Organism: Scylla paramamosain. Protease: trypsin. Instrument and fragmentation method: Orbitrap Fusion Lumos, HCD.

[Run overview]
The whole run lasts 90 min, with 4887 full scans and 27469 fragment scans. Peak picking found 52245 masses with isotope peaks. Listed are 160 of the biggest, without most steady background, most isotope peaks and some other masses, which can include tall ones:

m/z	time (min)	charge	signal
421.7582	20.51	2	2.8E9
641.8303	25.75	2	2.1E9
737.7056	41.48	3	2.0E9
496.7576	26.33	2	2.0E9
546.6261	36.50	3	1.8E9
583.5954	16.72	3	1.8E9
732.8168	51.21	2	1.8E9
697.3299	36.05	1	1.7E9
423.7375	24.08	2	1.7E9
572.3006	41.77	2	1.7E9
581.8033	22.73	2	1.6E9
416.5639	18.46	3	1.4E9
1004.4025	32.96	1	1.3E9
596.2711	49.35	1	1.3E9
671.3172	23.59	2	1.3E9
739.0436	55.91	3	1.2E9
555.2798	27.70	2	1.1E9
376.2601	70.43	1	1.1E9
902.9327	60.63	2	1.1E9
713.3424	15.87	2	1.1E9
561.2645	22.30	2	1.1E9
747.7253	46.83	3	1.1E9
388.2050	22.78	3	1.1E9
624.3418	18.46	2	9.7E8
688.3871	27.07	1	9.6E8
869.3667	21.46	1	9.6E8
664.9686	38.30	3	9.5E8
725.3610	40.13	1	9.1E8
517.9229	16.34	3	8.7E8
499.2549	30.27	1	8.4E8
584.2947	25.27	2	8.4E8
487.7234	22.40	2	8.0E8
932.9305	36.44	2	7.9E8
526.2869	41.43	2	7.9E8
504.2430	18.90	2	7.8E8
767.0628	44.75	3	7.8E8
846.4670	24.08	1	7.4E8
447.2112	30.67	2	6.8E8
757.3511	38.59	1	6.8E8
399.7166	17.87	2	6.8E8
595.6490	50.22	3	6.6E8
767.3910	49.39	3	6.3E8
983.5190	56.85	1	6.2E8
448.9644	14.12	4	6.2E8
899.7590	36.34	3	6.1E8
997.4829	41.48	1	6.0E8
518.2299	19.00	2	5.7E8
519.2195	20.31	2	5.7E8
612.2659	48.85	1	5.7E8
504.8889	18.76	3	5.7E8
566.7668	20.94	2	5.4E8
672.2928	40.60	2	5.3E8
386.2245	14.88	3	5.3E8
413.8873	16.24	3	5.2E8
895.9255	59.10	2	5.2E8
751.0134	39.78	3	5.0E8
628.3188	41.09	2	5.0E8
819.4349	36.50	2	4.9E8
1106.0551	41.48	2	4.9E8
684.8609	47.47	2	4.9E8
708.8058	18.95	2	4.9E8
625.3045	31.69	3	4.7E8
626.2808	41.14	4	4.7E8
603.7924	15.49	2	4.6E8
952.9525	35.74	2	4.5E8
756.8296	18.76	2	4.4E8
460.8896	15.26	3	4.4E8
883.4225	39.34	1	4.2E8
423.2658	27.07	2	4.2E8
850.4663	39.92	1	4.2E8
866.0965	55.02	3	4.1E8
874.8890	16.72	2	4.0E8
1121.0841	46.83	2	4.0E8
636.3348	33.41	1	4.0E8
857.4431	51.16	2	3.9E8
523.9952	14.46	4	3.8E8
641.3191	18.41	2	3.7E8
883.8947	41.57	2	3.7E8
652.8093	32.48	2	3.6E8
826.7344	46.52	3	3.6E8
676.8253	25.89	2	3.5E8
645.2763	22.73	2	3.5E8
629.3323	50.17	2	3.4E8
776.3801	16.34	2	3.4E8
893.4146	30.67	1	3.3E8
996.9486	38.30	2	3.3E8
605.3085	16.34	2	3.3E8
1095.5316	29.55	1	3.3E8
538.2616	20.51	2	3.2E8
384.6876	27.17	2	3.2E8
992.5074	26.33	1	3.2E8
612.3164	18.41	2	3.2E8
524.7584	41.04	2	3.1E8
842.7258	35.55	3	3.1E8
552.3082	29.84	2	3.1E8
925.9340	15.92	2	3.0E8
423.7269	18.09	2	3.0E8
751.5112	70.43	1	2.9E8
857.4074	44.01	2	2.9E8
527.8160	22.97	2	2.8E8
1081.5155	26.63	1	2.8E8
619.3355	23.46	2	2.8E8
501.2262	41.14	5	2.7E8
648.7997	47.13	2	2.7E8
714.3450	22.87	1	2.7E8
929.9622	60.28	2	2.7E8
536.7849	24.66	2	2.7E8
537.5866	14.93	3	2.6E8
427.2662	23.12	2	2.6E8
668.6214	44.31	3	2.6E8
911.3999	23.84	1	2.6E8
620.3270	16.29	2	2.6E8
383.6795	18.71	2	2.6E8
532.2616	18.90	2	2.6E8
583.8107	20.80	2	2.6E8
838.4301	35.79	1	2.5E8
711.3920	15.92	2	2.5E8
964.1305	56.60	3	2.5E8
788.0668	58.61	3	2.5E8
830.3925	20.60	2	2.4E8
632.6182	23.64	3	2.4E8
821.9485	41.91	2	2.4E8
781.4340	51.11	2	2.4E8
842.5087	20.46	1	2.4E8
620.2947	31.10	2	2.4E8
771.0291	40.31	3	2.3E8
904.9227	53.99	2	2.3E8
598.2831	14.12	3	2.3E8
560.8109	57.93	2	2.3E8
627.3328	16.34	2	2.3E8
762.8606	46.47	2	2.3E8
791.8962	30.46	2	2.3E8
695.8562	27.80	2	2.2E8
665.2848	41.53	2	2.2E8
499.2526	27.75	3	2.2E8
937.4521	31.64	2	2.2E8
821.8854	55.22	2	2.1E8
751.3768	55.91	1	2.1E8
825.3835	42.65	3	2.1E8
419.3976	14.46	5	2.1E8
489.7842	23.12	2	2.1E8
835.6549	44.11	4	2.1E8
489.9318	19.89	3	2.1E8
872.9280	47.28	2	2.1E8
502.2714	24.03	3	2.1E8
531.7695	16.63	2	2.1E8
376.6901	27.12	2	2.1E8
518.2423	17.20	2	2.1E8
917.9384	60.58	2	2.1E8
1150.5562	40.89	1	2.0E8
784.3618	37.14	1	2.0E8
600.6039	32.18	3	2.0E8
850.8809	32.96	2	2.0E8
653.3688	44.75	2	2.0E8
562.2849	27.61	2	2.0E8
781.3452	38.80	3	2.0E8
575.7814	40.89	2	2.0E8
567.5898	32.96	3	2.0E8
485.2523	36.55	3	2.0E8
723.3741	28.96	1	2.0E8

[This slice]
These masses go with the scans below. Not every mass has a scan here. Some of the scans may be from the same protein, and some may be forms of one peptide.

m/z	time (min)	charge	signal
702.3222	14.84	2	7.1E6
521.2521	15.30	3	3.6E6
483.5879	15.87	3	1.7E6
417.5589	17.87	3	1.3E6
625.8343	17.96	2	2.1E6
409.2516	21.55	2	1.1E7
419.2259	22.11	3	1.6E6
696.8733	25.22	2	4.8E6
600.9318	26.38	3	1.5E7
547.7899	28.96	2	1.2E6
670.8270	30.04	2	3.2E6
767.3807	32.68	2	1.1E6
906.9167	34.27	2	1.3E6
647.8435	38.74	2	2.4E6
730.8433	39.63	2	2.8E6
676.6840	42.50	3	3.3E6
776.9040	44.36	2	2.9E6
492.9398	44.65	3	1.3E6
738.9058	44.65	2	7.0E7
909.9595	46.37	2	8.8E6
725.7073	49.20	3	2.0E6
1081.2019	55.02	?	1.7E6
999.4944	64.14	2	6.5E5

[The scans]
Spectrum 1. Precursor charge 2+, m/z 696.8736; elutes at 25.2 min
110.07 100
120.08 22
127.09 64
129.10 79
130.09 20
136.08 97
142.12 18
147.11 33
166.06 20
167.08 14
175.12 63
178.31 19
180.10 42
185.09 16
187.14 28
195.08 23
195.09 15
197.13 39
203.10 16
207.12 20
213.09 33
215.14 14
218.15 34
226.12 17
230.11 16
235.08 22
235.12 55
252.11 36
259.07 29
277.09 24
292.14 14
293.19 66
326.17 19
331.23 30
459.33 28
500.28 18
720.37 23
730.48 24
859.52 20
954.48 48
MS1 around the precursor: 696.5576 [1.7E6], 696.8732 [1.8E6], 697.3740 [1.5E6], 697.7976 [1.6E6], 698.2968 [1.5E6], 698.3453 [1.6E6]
Identified fragments: no assignments
Leading candidate: unknown

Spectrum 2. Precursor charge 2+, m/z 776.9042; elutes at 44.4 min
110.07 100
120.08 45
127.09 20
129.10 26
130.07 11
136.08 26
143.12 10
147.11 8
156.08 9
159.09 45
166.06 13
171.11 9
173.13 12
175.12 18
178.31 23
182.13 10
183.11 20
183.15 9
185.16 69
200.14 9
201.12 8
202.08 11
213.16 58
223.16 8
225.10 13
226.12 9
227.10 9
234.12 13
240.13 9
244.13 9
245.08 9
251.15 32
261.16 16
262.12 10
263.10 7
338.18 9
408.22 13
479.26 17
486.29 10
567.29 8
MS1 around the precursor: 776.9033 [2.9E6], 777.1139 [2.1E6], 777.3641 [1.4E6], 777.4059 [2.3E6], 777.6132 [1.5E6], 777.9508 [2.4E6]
Identified fragments: [(147.11, "y1 +K"), (261.16, "y2 +N"), (408.22, "y3 +F"), (479.26, "y4 +A"), (213.16, "b2 +VL"), (129.10, "y1-H2O"), (244.13, "y2-NH3"), (185.16, "a2"), (120.08, "imm(F)")]
Leading candidate: VLVASNFDEVAFNK (0.90)

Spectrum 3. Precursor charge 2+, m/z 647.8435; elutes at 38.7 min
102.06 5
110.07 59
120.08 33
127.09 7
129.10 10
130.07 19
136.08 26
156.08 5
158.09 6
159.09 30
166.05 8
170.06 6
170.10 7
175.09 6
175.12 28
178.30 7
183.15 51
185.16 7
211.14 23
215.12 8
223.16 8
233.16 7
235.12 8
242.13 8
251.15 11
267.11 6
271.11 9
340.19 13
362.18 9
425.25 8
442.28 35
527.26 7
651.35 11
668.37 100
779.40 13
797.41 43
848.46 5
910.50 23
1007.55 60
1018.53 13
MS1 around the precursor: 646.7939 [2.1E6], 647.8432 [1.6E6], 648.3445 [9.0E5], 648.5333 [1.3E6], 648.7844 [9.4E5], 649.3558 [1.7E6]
Identified fragments: [(175.12, "y1 +R"), (442.28, "y4 +GPL"), (668.37, "y6 +PE"), (797.41, "y7 +E"), (910.50, "y8 +I"), (1007.55, "y9 +P"), (158.09, "y1-NH3"), (425.25, "y4-NH3"), (651.35, "y6-NH3"), (779.40, "y7-H2O"), (183.15, "int(PI-CO)"), (211.14, "int(PI)"), (340.19, "int(PIE)"), (102.06, "imm(E)"), (159.09, "imm(W)")]
Leading candidate: WTPIEPEGPLR (0.99)

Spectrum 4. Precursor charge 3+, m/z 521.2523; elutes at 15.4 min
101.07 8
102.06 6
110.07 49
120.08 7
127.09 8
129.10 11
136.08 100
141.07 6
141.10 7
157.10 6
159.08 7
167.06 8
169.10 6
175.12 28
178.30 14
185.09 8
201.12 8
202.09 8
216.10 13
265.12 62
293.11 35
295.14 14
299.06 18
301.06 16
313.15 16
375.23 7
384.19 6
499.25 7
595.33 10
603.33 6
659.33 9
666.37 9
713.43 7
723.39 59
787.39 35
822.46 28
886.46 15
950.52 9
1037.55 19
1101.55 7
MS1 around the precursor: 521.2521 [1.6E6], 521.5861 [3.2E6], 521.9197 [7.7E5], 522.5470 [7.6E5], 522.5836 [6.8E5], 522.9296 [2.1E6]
Identified fragments: [(175.12, "y1 +R"), (659.33, "y5"), (787.39, "y7 +GA"), (886.46, "y8 +V"), (1101.55, "y10 +SQ"), (293.11, "b2 +YE"), (595.33, "y5-CH4SO"), (666.37, "y6-CH4SO"), (723.39, "y7-CH4SO"), (822.46, "y8-CH4SO"), (950.52, "y9-CH4SO"), (499.25, "y9-NH3^2"), (1037.55, "y10-CH4SO"), (265.12, "a2"), (129.10, "int(VG-CO)"), (141.07, "int(AS-H2O)"), (141.10, "int(AP-CO)"), (157.10, "int(VG)"), (159.08, "int(AS)"), (169.10, "int(AP)"), (185.09, "int(PS)"), (216.10, "int(SQ)"), (295.14, "int(PSQ-H2O)"), (313.15, "int(PSQ)"), (384.19, "int(APSQ)"), (101.07, "imm(Q)"), (102.06, "imm(E)"), (110.07, "imm(H)"), (136.08, "imm(Y)")]
Leading candidate: YEAPSQVGASHM(+15.99)LR (0.90)

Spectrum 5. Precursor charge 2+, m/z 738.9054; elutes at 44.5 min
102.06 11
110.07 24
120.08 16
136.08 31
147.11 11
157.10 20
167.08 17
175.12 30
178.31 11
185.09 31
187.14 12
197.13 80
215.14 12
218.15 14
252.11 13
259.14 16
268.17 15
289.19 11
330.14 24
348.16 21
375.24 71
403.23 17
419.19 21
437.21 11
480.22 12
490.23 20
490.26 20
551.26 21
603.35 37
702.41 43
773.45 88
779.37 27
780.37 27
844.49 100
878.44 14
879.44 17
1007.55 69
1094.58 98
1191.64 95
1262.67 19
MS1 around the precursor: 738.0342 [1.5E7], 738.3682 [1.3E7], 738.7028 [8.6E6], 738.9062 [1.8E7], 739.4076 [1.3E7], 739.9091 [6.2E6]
Identified fragments: [(175.12, "y1 +R"), (375.24, "y3 +VT"), (490.26, "y4 +D"), (603.35, "y5 +I"), (702.41, "y6 +V"), (773.45, "y7 +A"), (844.49, "y8 +A"), (1007.55, "y9 +Y"), (1094.58, "y10 +S"), (1191.64, "y11 +P"), (1262.67, "y12 +A"), (215.14, "b2 +LT"), (259.14, "y2-NH3"), (197.13, "b2-H2O"), (268.17, "b3-H2O"), (187.14, "a2"), (157.10, "int(PS-CO)"), (167.08, "int(PS-H2O)"), (185.09, "int(PS)"), (330.14, "int(PSY-H2O)"), (348.16, "int(PSY)"), (419.19, "int(APSY)"), (490.23, "int(PSYAA)"), (136.08, "imm(Y)")]
Leading candidate: LTAPSYAAVIDVTR (0.99)
Apparently also in the isolation window: LGEHNIDVLEGNEQFINAAK, 3+, precursor 737.71. Ions: y1 147.11, y2 218.15, y3 289.19, y4 403.23, b4 437.21, b5 551.26, b7 779.37, b8 878.44

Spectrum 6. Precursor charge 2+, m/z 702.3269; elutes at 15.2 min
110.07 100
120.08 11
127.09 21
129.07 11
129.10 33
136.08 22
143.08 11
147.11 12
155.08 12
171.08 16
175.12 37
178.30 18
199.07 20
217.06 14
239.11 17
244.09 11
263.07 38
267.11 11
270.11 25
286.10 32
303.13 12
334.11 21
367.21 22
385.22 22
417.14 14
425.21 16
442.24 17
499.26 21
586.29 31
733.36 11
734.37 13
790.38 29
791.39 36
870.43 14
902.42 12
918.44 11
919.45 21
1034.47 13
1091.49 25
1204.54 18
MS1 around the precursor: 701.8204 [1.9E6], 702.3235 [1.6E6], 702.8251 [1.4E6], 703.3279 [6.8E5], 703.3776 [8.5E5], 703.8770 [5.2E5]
Identified fragments: [(147.11, "y1 +K"), (385.22, "y3 +HT"), (870.43, "y7"), (263.07, "b2 +M(+15.99)D"), (334.11, "b3 +A"), (129.10, "y1-H2O"), (367.21, "y3-H2O"), (199.07, "b2-CH4SO"), (270.11, "b3-CH4SO"), (417.14, "b4-H2O"), (110.07, "imm(H)")]
Leading candidate: M(+15.99)DATVNELEHTK (0.90)

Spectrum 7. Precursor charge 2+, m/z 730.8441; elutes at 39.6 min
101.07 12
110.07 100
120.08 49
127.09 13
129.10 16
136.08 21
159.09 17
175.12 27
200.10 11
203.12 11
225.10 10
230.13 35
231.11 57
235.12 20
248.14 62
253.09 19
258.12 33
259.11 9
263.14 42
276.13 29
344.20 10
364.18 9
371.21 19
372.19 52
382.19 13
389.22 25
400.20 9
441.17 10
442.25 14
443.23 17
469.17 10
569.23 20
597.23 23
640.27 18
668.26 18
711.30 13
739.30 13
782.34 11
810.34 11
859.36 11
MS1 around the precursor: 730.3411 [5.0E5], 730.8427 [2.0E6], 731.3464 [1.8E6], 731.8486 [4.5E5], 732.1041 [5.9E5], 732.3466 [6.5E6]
Identified fragments: [(263.14, "y2 +PF"), (400.20, "y3 +H"), (859.36, "y8"), (276.13, "b2 +QF"), (389.22, "b3 +L"), (382.19, "y3-H2O"), (258.12, "b2-H2O"), (259.11, "b2-NH3"), (371.21, "b3-H2O"), (372.19, "b3-NH3"), (442.25, "b4-H2O"), (443.23, "b4-NH3"), (101.07, "a1"), (248.14, "a2"), (200.10, "int(AAG)"), (225.10, "int(DH-CO)"), (235.12, "int(HP)"), (253.09, "int(DH)"), (469.17, "int(TDDH)"), (110.07, "imm(H)"), (120.08, "imm(F)")]
Leading candidate: QFLAAAGATDDHPF (0.90)

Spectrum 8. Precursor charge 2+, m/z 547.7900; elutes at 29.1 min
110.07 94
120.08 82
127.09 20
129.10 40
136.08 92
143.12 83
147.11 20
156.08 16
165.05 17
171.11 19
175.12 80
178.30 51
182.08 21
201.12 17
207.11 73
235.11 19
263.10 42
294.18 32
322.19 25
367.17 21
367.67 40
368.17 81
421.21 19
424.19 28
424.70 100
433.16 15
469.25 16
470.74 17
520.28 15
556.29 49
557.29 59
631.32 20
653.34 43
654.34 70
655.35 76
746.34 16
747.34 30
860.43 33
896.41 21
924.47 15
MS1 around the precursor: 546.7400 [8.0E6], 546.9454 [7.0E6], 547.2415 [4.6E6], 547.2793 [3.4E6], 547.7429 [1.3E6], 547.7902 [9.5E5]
Identified fragments: [(147.11, "y1 +K"), (294.18, "y2 +F"), (924.47, "y8"), (171.11, "b2 +GI"), (129.10, "y1-H2O"), (143.12, "a2"), (120.08, "imm(F)")]
Leading candidate: GITSEDVVFK (0.55)

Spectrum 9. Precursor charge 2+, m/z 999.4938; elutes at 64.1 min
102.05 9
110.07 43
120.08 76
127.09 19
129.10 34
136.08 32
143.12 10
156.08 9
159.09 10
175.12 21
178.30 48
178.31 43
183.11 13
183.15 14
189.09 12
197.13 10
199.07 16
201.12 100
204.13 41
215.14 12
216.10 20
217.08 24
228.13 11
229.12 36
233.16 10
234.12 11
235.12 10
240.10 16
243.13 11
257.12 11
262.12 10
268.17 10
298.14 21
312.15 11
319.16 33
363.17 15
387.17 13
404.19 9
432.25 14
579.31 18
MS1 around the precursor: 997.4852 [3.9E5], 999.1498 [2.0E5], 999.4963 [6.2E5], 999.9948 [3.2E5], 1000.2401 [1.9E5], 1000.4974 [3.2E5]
Identified fragments: [(204.13, "y2 +GK"), (319.16, "y3 +D"), (432.25, "y4 +L"), (579.31, "y5 +F"), (229.12, "b2 +DL"), (129.10, "y1-H2O"), (298.14, "b3-H2O"), (201.12, "a2"), (363.17, "int(TNF)"), (404.19, "int(QQF)"), (102.05, "imm(E)"), (120.08, "imm(F)")]
Leading candidate: DLSESGLTNFVQQFLDGK (0.85)

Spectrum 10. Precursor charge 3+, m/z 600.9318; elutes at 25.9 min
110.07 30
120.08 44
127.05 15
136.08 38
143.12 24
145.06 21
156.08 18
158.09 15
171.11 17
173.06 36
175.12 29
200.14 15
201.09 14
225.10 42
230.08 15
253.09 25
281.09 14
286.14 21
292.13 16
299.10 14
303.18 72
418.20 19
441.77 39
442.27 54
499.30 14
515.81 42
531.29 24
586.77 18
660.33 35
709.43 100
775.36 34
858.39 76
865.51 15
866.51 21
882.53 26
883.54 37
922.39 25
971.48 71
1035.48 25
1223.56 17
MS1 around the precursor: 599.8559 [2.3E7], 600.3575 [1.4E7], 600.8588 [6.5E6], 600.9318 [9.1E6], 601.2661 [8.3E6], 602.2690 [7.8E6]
Identified fragments: no assignments
Leading candidate: unknown

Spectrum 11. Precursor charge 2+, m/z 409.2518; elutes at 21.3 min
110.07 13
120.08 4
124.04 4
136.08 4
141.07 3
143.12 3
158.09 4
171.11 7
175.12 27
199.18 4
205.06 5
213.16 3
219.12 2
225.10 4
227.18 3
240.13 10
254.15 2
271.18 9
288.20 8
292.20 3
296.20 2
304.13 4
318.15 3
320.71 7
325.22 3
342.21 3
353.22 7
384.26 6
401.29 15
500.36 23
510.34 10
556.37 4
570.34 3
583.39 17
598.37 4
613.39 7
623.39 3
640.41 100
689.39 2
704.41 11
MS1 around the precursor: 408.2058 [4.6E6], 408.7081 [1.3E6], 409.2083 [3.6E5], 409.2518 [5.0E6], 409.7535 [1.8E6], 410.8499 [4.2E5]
Identified fragments: [(175.12, "y1 +R"), (288.20, "y2 +I"), (401.29, "y3 +L"), (500.36, "y4 +V"), (704.41, "y6 +GM(+15.99)"), (171.11, "b2 +IG"), (318.15, "b3 +M(+15.99)"), (158.09, "y1-NH3"), (271.18, "y2-NH3"), (384.26, "y3-NH3"), (583.39, "y5-CH4SO"), (640.41, "y6-CH4SO"), (254.15, "b3-CH4SO"), (353.22, "b4-CH4SO"), (143.12, "a2"), (304.13, "int(GM(+15.99)V)")]
Leading candidate: IGM(+15.99)VLIR (0.99)

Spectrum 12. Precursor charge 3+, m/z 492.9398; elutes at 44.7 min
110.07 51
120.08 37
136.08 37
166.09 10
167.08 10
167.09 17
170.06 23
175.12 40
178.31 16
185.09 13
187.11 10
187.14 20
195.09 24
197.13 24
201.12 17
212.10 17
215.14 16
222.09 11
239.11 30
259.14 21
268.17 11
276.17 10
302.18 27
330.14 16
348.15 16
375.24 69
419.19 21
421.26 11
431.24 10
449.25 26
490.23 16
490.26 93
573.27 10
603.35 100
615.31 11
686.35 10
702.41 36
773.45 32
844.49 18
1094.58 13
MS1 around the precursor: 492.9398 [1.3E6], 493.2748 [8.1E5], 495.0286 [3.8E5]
Same neutral mass as scan 5, in a different charge state and at about the same time. The peaks in common include that scan's y1, y3, y4, y5, y6, y7, y8 and y10.
Identified fragments: [(175.12, "y1 +R"), (276.17, "y2 +T"), (375.24, "y3 +V"), (490.26, "y4 +D"), (603.35, "y5 +I"), (702.41, "y6 +V"), (773.45, "y7 +A"), (844.49, "y8 +A"), (1094.58, "y10 +SY"), (215.14, "b2 +LT"), (259.14, "y2-NH3"), (197.13, "b2-H2O"), (268.17, "b3-H2O"), (615.31, "b6-H2O"), (686.35, "b7-H2O"), (187.14, "a2"), (167.08, "int(PS-H2O)"), (185.09, "int(PS)"), (201.12, "int(VT)"), (330.14, "int(PSY-H2O)"), (348.15, "int(PSY)"), (419.19, "int(APSY)"), (490.23, "int(PSYAA)"), (136.08, "imm(Y)")]
Leading candidate: LTAPSYAAVIDVTR (0.99)

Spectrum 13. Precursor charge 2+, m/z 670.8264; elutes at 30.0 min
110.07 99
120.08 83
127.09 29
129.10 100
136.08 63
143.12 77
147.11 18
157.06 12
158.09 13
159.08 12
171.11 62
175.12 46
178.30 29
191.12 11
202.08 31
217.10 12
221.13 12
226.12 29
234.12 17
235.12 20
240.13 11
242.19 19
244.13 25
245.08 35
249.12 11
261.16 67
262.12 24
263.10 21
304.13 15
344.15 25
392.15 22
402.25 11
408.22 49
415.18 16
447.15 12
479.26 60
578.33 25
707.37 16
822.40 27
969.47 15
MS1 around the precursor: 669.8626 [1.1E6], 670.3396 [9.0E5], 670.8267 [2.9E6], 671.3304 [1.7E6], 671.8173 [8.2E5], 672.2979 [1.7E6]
Against scan 2, this peptide measures about 212.16 Da lighter. Shared peaks include that scan's y1, y2, y3 and y4.
Identified fragments: [(147.11, "y1 +K"), (261.16, "y2 +N"), (408.22, "y3 +F"), (479.26, "y4 +A"), (578.33, "y5 +V"), (707.37, "y6 +E"), (822.40, "y7 +D"), (969.47, "y8 +F"), (171.11, "b2 +VA"), (129.10, "y1-H2O"), (244.13, "y2-NH3"), (240.13, "b3-H2O"), (143.12, "a2"), (159.08, "int(AS)"), (202.08, "int(SN)"), (234.12, "int(NF-CO)"), (245.08, "int(DE)"), (262.12, "int(NF)"), (263.10, "int(FD)"), (344.15, "int(DEV)"), (392.15, "int(FDE)"), (415.18, "int(DEVA)"), (120.08, "imm(F)")]
Leading candidate: VASNFDEVAFNK (0.99)

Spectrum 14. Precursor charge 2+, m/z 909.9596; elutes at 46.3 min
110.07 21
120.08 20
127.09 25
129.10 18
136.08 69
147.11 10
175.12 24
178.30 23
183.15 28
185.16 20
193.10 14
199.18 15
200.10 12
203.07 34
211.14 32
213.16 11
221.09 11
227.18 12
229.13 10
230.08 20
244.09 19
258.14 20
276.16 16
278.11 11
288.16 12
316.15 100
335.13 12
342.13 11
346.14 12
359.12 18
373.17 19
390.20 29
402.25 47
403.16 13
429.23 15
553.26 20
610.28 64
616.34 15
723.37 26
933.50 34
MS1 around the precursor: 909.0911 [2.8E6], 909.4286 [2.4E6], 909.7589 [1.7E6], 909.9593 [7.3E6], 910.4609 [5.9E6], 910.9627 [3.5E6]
Identified fragments: [(147.11, "y1 +K"), (276.16, "y2 +E"), (390.20, "y3 +N"), (553.26, "y4 +Y"), (610.28, "y5 +G"), (723.37, "y6 +I"), (933.50, "y8 +PL"), (203.07, "b2 +SD"), (316.15, "b3 +I"), (429.23, "b4 +L"), (129.10, "y1-H2O"), (258.14, "y2-H2O"), (373.17, "y3-NH3"), (288.16, "a3"), (183.15, "int(PL-CO)"), (185.16, "int(LV-CO)"), (193.10, "int(GY-CO)"), (199.18, "int(IL-CO)"), (211.14, "int(PL)"), (213.16, "int(LV)"), (221.09, "int(GY)"), (227.18, "int(IL)"), (230.08, "int(ND)"), (244.09, "int(NE)"), (278.11, "int(YN)"), (335.13, "int(GYN)"), (342.13, "int(DEP)"), (359.12, "int(NDE)"), (136.08, "imm(Y)")]
Leading candidate: SDILVNDEPLIGYNEK (0.99)

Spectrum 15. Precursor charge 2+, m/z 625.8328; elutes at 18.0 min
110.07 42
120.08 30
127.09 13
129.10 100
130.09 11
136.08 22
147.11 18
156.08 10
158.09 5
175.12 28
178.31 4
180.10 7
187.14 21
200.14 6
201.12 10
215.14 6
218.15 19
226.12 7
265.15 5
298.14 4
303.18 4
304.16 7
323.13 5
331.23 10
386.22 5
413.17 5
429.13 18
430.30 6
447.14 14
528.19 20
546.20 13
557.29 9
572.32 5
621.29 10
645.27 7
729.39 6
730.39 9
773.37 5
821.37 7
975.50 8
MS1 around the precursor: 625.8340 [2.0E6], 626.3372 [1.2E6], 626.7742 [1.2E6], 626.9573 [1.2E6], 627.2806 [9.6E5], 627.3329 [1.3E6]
Identified fragments: [(147.11, "y1 +K"), (218.15, "y2 +A"), (331.23, "y3 +I"), (430.30, "y4 +V"), (975.50, "y9"), (821.37, "b7"), (129.10, "y1-H2O"), (130.09, "y1-NH3"), (200.14, "y2-H2O"), (201.12, "y2-NH3"), (447.14, "int(DDDT)"), (120.08, "imm(F)")]
Leading candidate: FKDDDTVVIAK (0.99)

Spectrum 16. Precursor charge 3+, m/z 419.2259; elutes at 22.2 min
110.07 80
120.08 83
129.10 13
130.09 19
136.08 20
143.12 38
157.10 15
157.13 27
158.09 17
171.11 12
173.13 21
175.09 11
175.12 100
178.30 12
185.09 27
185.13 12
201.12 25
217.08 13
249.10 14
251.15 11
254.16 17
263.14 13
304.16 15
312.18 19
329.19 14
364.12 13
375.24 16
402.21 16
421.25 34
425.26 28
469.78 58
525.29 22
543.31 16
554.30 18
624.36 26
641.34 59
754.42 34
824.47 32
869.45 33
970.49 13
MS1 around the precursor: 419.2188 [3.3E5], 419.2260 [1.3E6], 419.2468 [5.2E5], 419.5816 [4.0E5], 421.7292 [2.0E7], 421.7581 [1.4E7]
Identified fragments: [(175.12, "y1 +R"), (312.18, "y2 +H"), (425.26, "y3 +L"), (554.30, "y4 +E"), (641.34, "y5 +S"), (754.42, "y6 +L"), (869.45, "y7 +D"), (970.49, "y8 +T"), (185.13, "b2 +LA"), (158.09, "y1-NH3"), (157.13, "a2"), (173.13, "int(LS-CO)"), (201.12, "int(LS)"), (217.08, "int(TD)"), (251.15, "int(LH)"), (110.07, "imm(H)")]
Leading candidate: LATTDLSELHR (0.99)

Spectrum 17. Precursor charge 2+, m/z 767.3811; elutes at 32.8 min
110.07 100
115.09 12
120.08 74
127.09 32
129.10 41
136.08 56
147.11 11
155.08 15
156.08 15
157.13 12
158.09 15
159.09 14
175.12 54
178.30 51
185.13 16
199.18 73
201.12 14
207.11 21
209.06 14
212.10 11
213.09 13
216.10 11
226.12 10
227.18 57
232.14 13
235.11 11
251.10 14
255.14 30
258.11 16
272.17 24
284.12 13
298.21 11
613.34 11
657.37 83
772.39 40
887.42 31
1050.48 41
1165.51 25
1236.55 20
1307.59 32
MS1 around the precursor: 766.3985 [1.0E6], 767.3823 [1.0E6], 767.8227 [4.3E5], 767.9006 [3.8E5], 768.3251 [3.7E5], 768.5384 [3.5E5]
Identified fragments: [(175.12, "y1 +R"), (272.17, "y2 +P"), (657.37, "y6"), (772.39, "y7 +D"), (887.42, "y8 +D"), (1050.48, "y9 +Y"), (1165.51, "y10 +D"), (1236.55, "y11 +A"), (1307.59, "y12 +A"), (227.18, "b2 +IL"), (298.21, "b3 +A"), (158.09, "y1-NH3"), (255.14, "y2-NH3"), (199.18, "a2"), (157.13, "int(LA-CO)"), (185.13, "int(LA)"), (216.10, "int(NT)"), (258.11, "int(AAD)"), (136.08, "imm(Y)")]
Leading candidate: ILAADYDDGLNTPR (0.99)

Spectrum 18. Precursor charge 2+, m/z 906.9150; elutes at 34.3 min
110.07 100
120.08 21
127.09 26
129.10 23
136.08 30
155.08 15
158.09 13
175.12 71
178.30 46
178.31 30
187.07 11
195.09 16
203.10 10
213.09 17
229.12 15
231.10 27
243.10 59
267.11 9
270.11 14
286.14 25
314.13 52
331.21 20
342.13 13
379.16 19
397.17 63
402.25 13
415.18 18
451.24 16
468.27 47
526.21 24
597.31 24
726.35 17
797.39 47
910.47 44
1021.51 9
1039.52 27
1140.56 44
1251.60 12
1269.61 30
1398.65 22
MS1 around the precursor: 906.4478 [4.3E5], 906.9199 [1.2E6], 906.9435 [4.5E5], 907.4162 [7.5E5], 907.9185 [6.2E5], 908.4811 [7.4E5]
Identified fragments: [(175.12, "y1 +R"), (331.21, "y3 +GV"), (468.27, "y4 +H"), (597.31, "y5 +E"), (726.35, "y6 +E"), (797.39, "y7 +A"), (910.47, "y8 +L"), (1039.52, "y9 +E"), (1140.56, "y10 +T"), (1269.61, "y11 +E"), (1398.65, "y12 +E"), (243.10, "b2 +(+27.99)-VD"), (314.13, "b3 +A"), (415.18, "b4 +T"), (158.09, "y1-NH3"), (451.24, "y4-NH3"), (1021.51, "y9-H2O"), (1251.60, "y11-H2O"), (397.17, "b4-H2O"), (526.21, "b5-H2O"), (286.14, "a3"), (187.07, "int(DA)"), (195.09, "int(HG)"), (203.10, "int(TE-CO)"), (213.09, "int(TE-H2O)"), (231.10, "int(TE)"), (267.11, "int(EH)"), (110.07, "imm(H)")]
Leading candidate: (+27.99)-VDATEETELAEEHGVR (0.90)

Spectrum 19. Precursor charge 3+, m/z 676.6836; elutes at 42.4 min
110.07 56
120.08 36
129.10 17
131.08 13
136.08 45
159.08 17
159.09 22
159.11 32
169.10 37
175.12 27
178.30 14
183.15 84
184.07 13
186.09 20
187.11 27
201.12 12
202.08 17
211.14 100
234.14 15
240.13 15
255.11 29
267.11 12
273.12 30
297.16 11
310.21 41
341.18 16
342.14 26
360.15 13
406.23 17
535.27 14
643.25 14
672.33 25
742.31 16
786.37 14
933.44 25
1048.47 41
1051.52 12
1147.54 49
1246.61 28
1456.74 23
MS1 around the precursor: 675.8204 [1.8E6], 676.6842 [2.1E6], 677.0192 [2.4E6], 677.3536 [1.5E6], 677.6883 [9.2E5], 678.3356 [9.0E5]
Identified fragments: [(234.14, "y2 +SK"), (406.23, "y4 +TA"), (535.27, "y5 +E"), (672.33, "y6 +H"), (786.37, "y7 +N"), (933.44, "y8 +F"), (1048.47, "y9 +D"), (1147.54, "y10 +V"), (1246.61, "y11 +V"), (1456.74, "y13 +PL"), (187.11, "b2 +VS"), (129.10, "y1-H2O"), (169.10, "b2-H2O"), (240.13, "b3-H2O"), (159.11, "a2"), (131.08, "int(SA-CO)"), (159.08, "int(SA)"), (183.15, "int(LP-CO)"), (184.07, "int(NS-H2O)"), (186.09, "int(AN)"), (201.12, "int(SL)"), (202.08, "int(NS)"), (211.14, "int(LP)"), (255.11, "int(SAN-H2O)"), (267.11, "int(HE)"), (273.12, "int(SAN)"), (310.21, "int(PLV)"), (360.15, "int(SANS)"), (110.07, "imm(H)"), (120.08, "imm(F)")]
Leading candidate: VSANSLPLVVDFNHETASK (0.99)

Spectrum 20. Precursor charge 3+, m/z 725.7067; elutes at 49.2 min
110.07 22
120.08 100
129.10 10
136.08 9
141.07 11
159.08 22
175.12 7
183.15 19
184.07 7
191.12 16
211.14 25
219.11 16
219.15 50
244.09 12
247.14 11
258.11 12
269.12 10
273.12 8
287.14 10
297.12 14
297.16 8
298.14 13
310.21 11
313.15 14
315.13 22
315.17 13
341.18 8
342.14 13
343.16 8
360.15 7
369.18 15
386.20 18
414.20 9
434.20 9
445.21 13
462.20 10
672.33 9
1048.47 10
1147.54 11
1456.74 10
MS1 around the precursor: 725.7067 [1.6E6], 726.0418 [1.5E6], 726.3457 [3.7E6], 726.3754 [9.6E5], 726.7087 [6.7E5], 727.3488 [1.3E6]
Relative to scan 19, the neutral mass is about 147.07 Da heavier. Shared peaks include scan 19's y6, y9, y10 and y13.
Identified fragments: [(672.33, "y6"), (1048.47, "y9 +DFN"), (1147.54, "y10 +V"), (1456.74, "y13 +PLV"), (247.14, "b2 +FV"), (129.10, "y1-H2O"), (219.15, "a2"), (273.12, "int(SAN)"), (297.16, "int(NSL-H2O)"), (310.21, "int(PLV)"), (315.17, "int(NSL)"), (360.15, "int(SANS)"), (386.20, "int(ANSL)"), (110.07, "imm(H)"), (120.08, "imm(F)")]
Leading candidate: FVSANSLPLVVDFNHETASK (0.90)

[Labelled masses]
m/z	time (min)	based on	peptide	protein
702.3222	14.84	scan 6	M(+15.99)DATVNELEHTK	Protein disulfide-isomerase (A0AAW0SPC2)
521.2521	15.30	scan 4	YEAPSQVGASHM(+15.99)LR	Uncharacterized protein (A0AAW0TNY9)
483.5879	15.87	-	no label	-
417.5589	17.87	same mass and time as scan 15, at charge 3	FKDDDTVVIAK	Protein disulfide-isomerase (A0AAW0SPC2)
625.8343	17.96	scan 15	FKDDDTVVIAK	Protein disulfide-isomerase (A0AAW0SPC2)
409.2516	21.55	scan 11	IGM(+15.99)VLIR	Clotting protein (A0A3G1VUM8)
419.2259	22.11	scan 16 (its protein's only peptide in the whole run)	LATTDLSELHR	Serpin domain-containing protein (A0AAW0T4Z8) (rests on one peptide)
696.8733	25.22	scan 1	no label	-
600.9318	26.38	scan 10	no label	-
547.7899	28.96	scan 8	GITSEDVVFK (uncertain)	Protein disulfide-isomerase (A0AAW0SPC2), if the peptide is right
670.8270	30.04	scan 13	VASNFDEVAFNK	Protein disulfide-isomerase (A0AAW0SPC2)
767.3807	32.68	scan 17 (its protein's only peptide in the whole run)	ILAADYDDGLNTPR	Clip domain-containing protein (A0AAW0TZ98) (rests on one peptide)
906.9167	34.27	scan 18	(+27.99)-VDATEETELAEEHGVR	Protein disulfide-isomerase (A0AAW0SPC2)
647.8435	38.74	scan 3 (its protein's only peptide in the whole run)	WTPIEPEGPLR	Carboxylesterase type B domain-containing protein (A0AAW0TY17) (rests on one peptide)
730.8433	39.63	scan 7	QFLAAAGATDDHPF	Protein disulfide-isomerase (A0AAW0SPC2)
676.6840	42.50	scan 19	VSANSLPLVVDFNHETASK	Protein disulfide-isomerase (A0AAW0SPC2)
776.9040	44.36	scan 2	VLVASNFDEVAFNK	Protein disulfide-isomerase (A0AAW0SPC2)
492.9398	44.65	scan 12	LTAPSYAAVIDVTR	Clotting protein (A0A3G1VUM8)
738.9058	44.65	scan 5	LTAPSYAAVIDVTR	Clotting protein (A0A3G1VUM8)
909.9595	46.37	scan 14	SDILVNDEPLIGYNEK	Clotting protein (A0A3G1VUM8)
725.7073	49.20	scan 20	FVSANSLPLVVDFNHETASK	Protein disulfide-isomerase (A0AAW0SPC2)
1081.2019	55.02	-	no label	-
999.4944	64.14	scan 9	DLSESGLTNFVQQFLDGK	Protein disulfide-isomerase (A0AAW0SPC2)

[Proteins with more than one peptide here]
- Scans 2, 6, 7, 9, 13, 15, 18, 19 and 20: 9 peptides of Protein disulfide-isomerase (O3P69_013689, A0AAW0SPC2). These scans cover residues 85-100, 171-184, 228-247, 333-350, 371-384 and 414-436 of its 526 residues. Scan 8 may belong here too.
- Scans 5, 11, 12 and 14: 3 peptides of Clotting protein (A0A3G1VUM8). These scans cover residues 1423-1452 and 1466-1472 of its 1537 residues.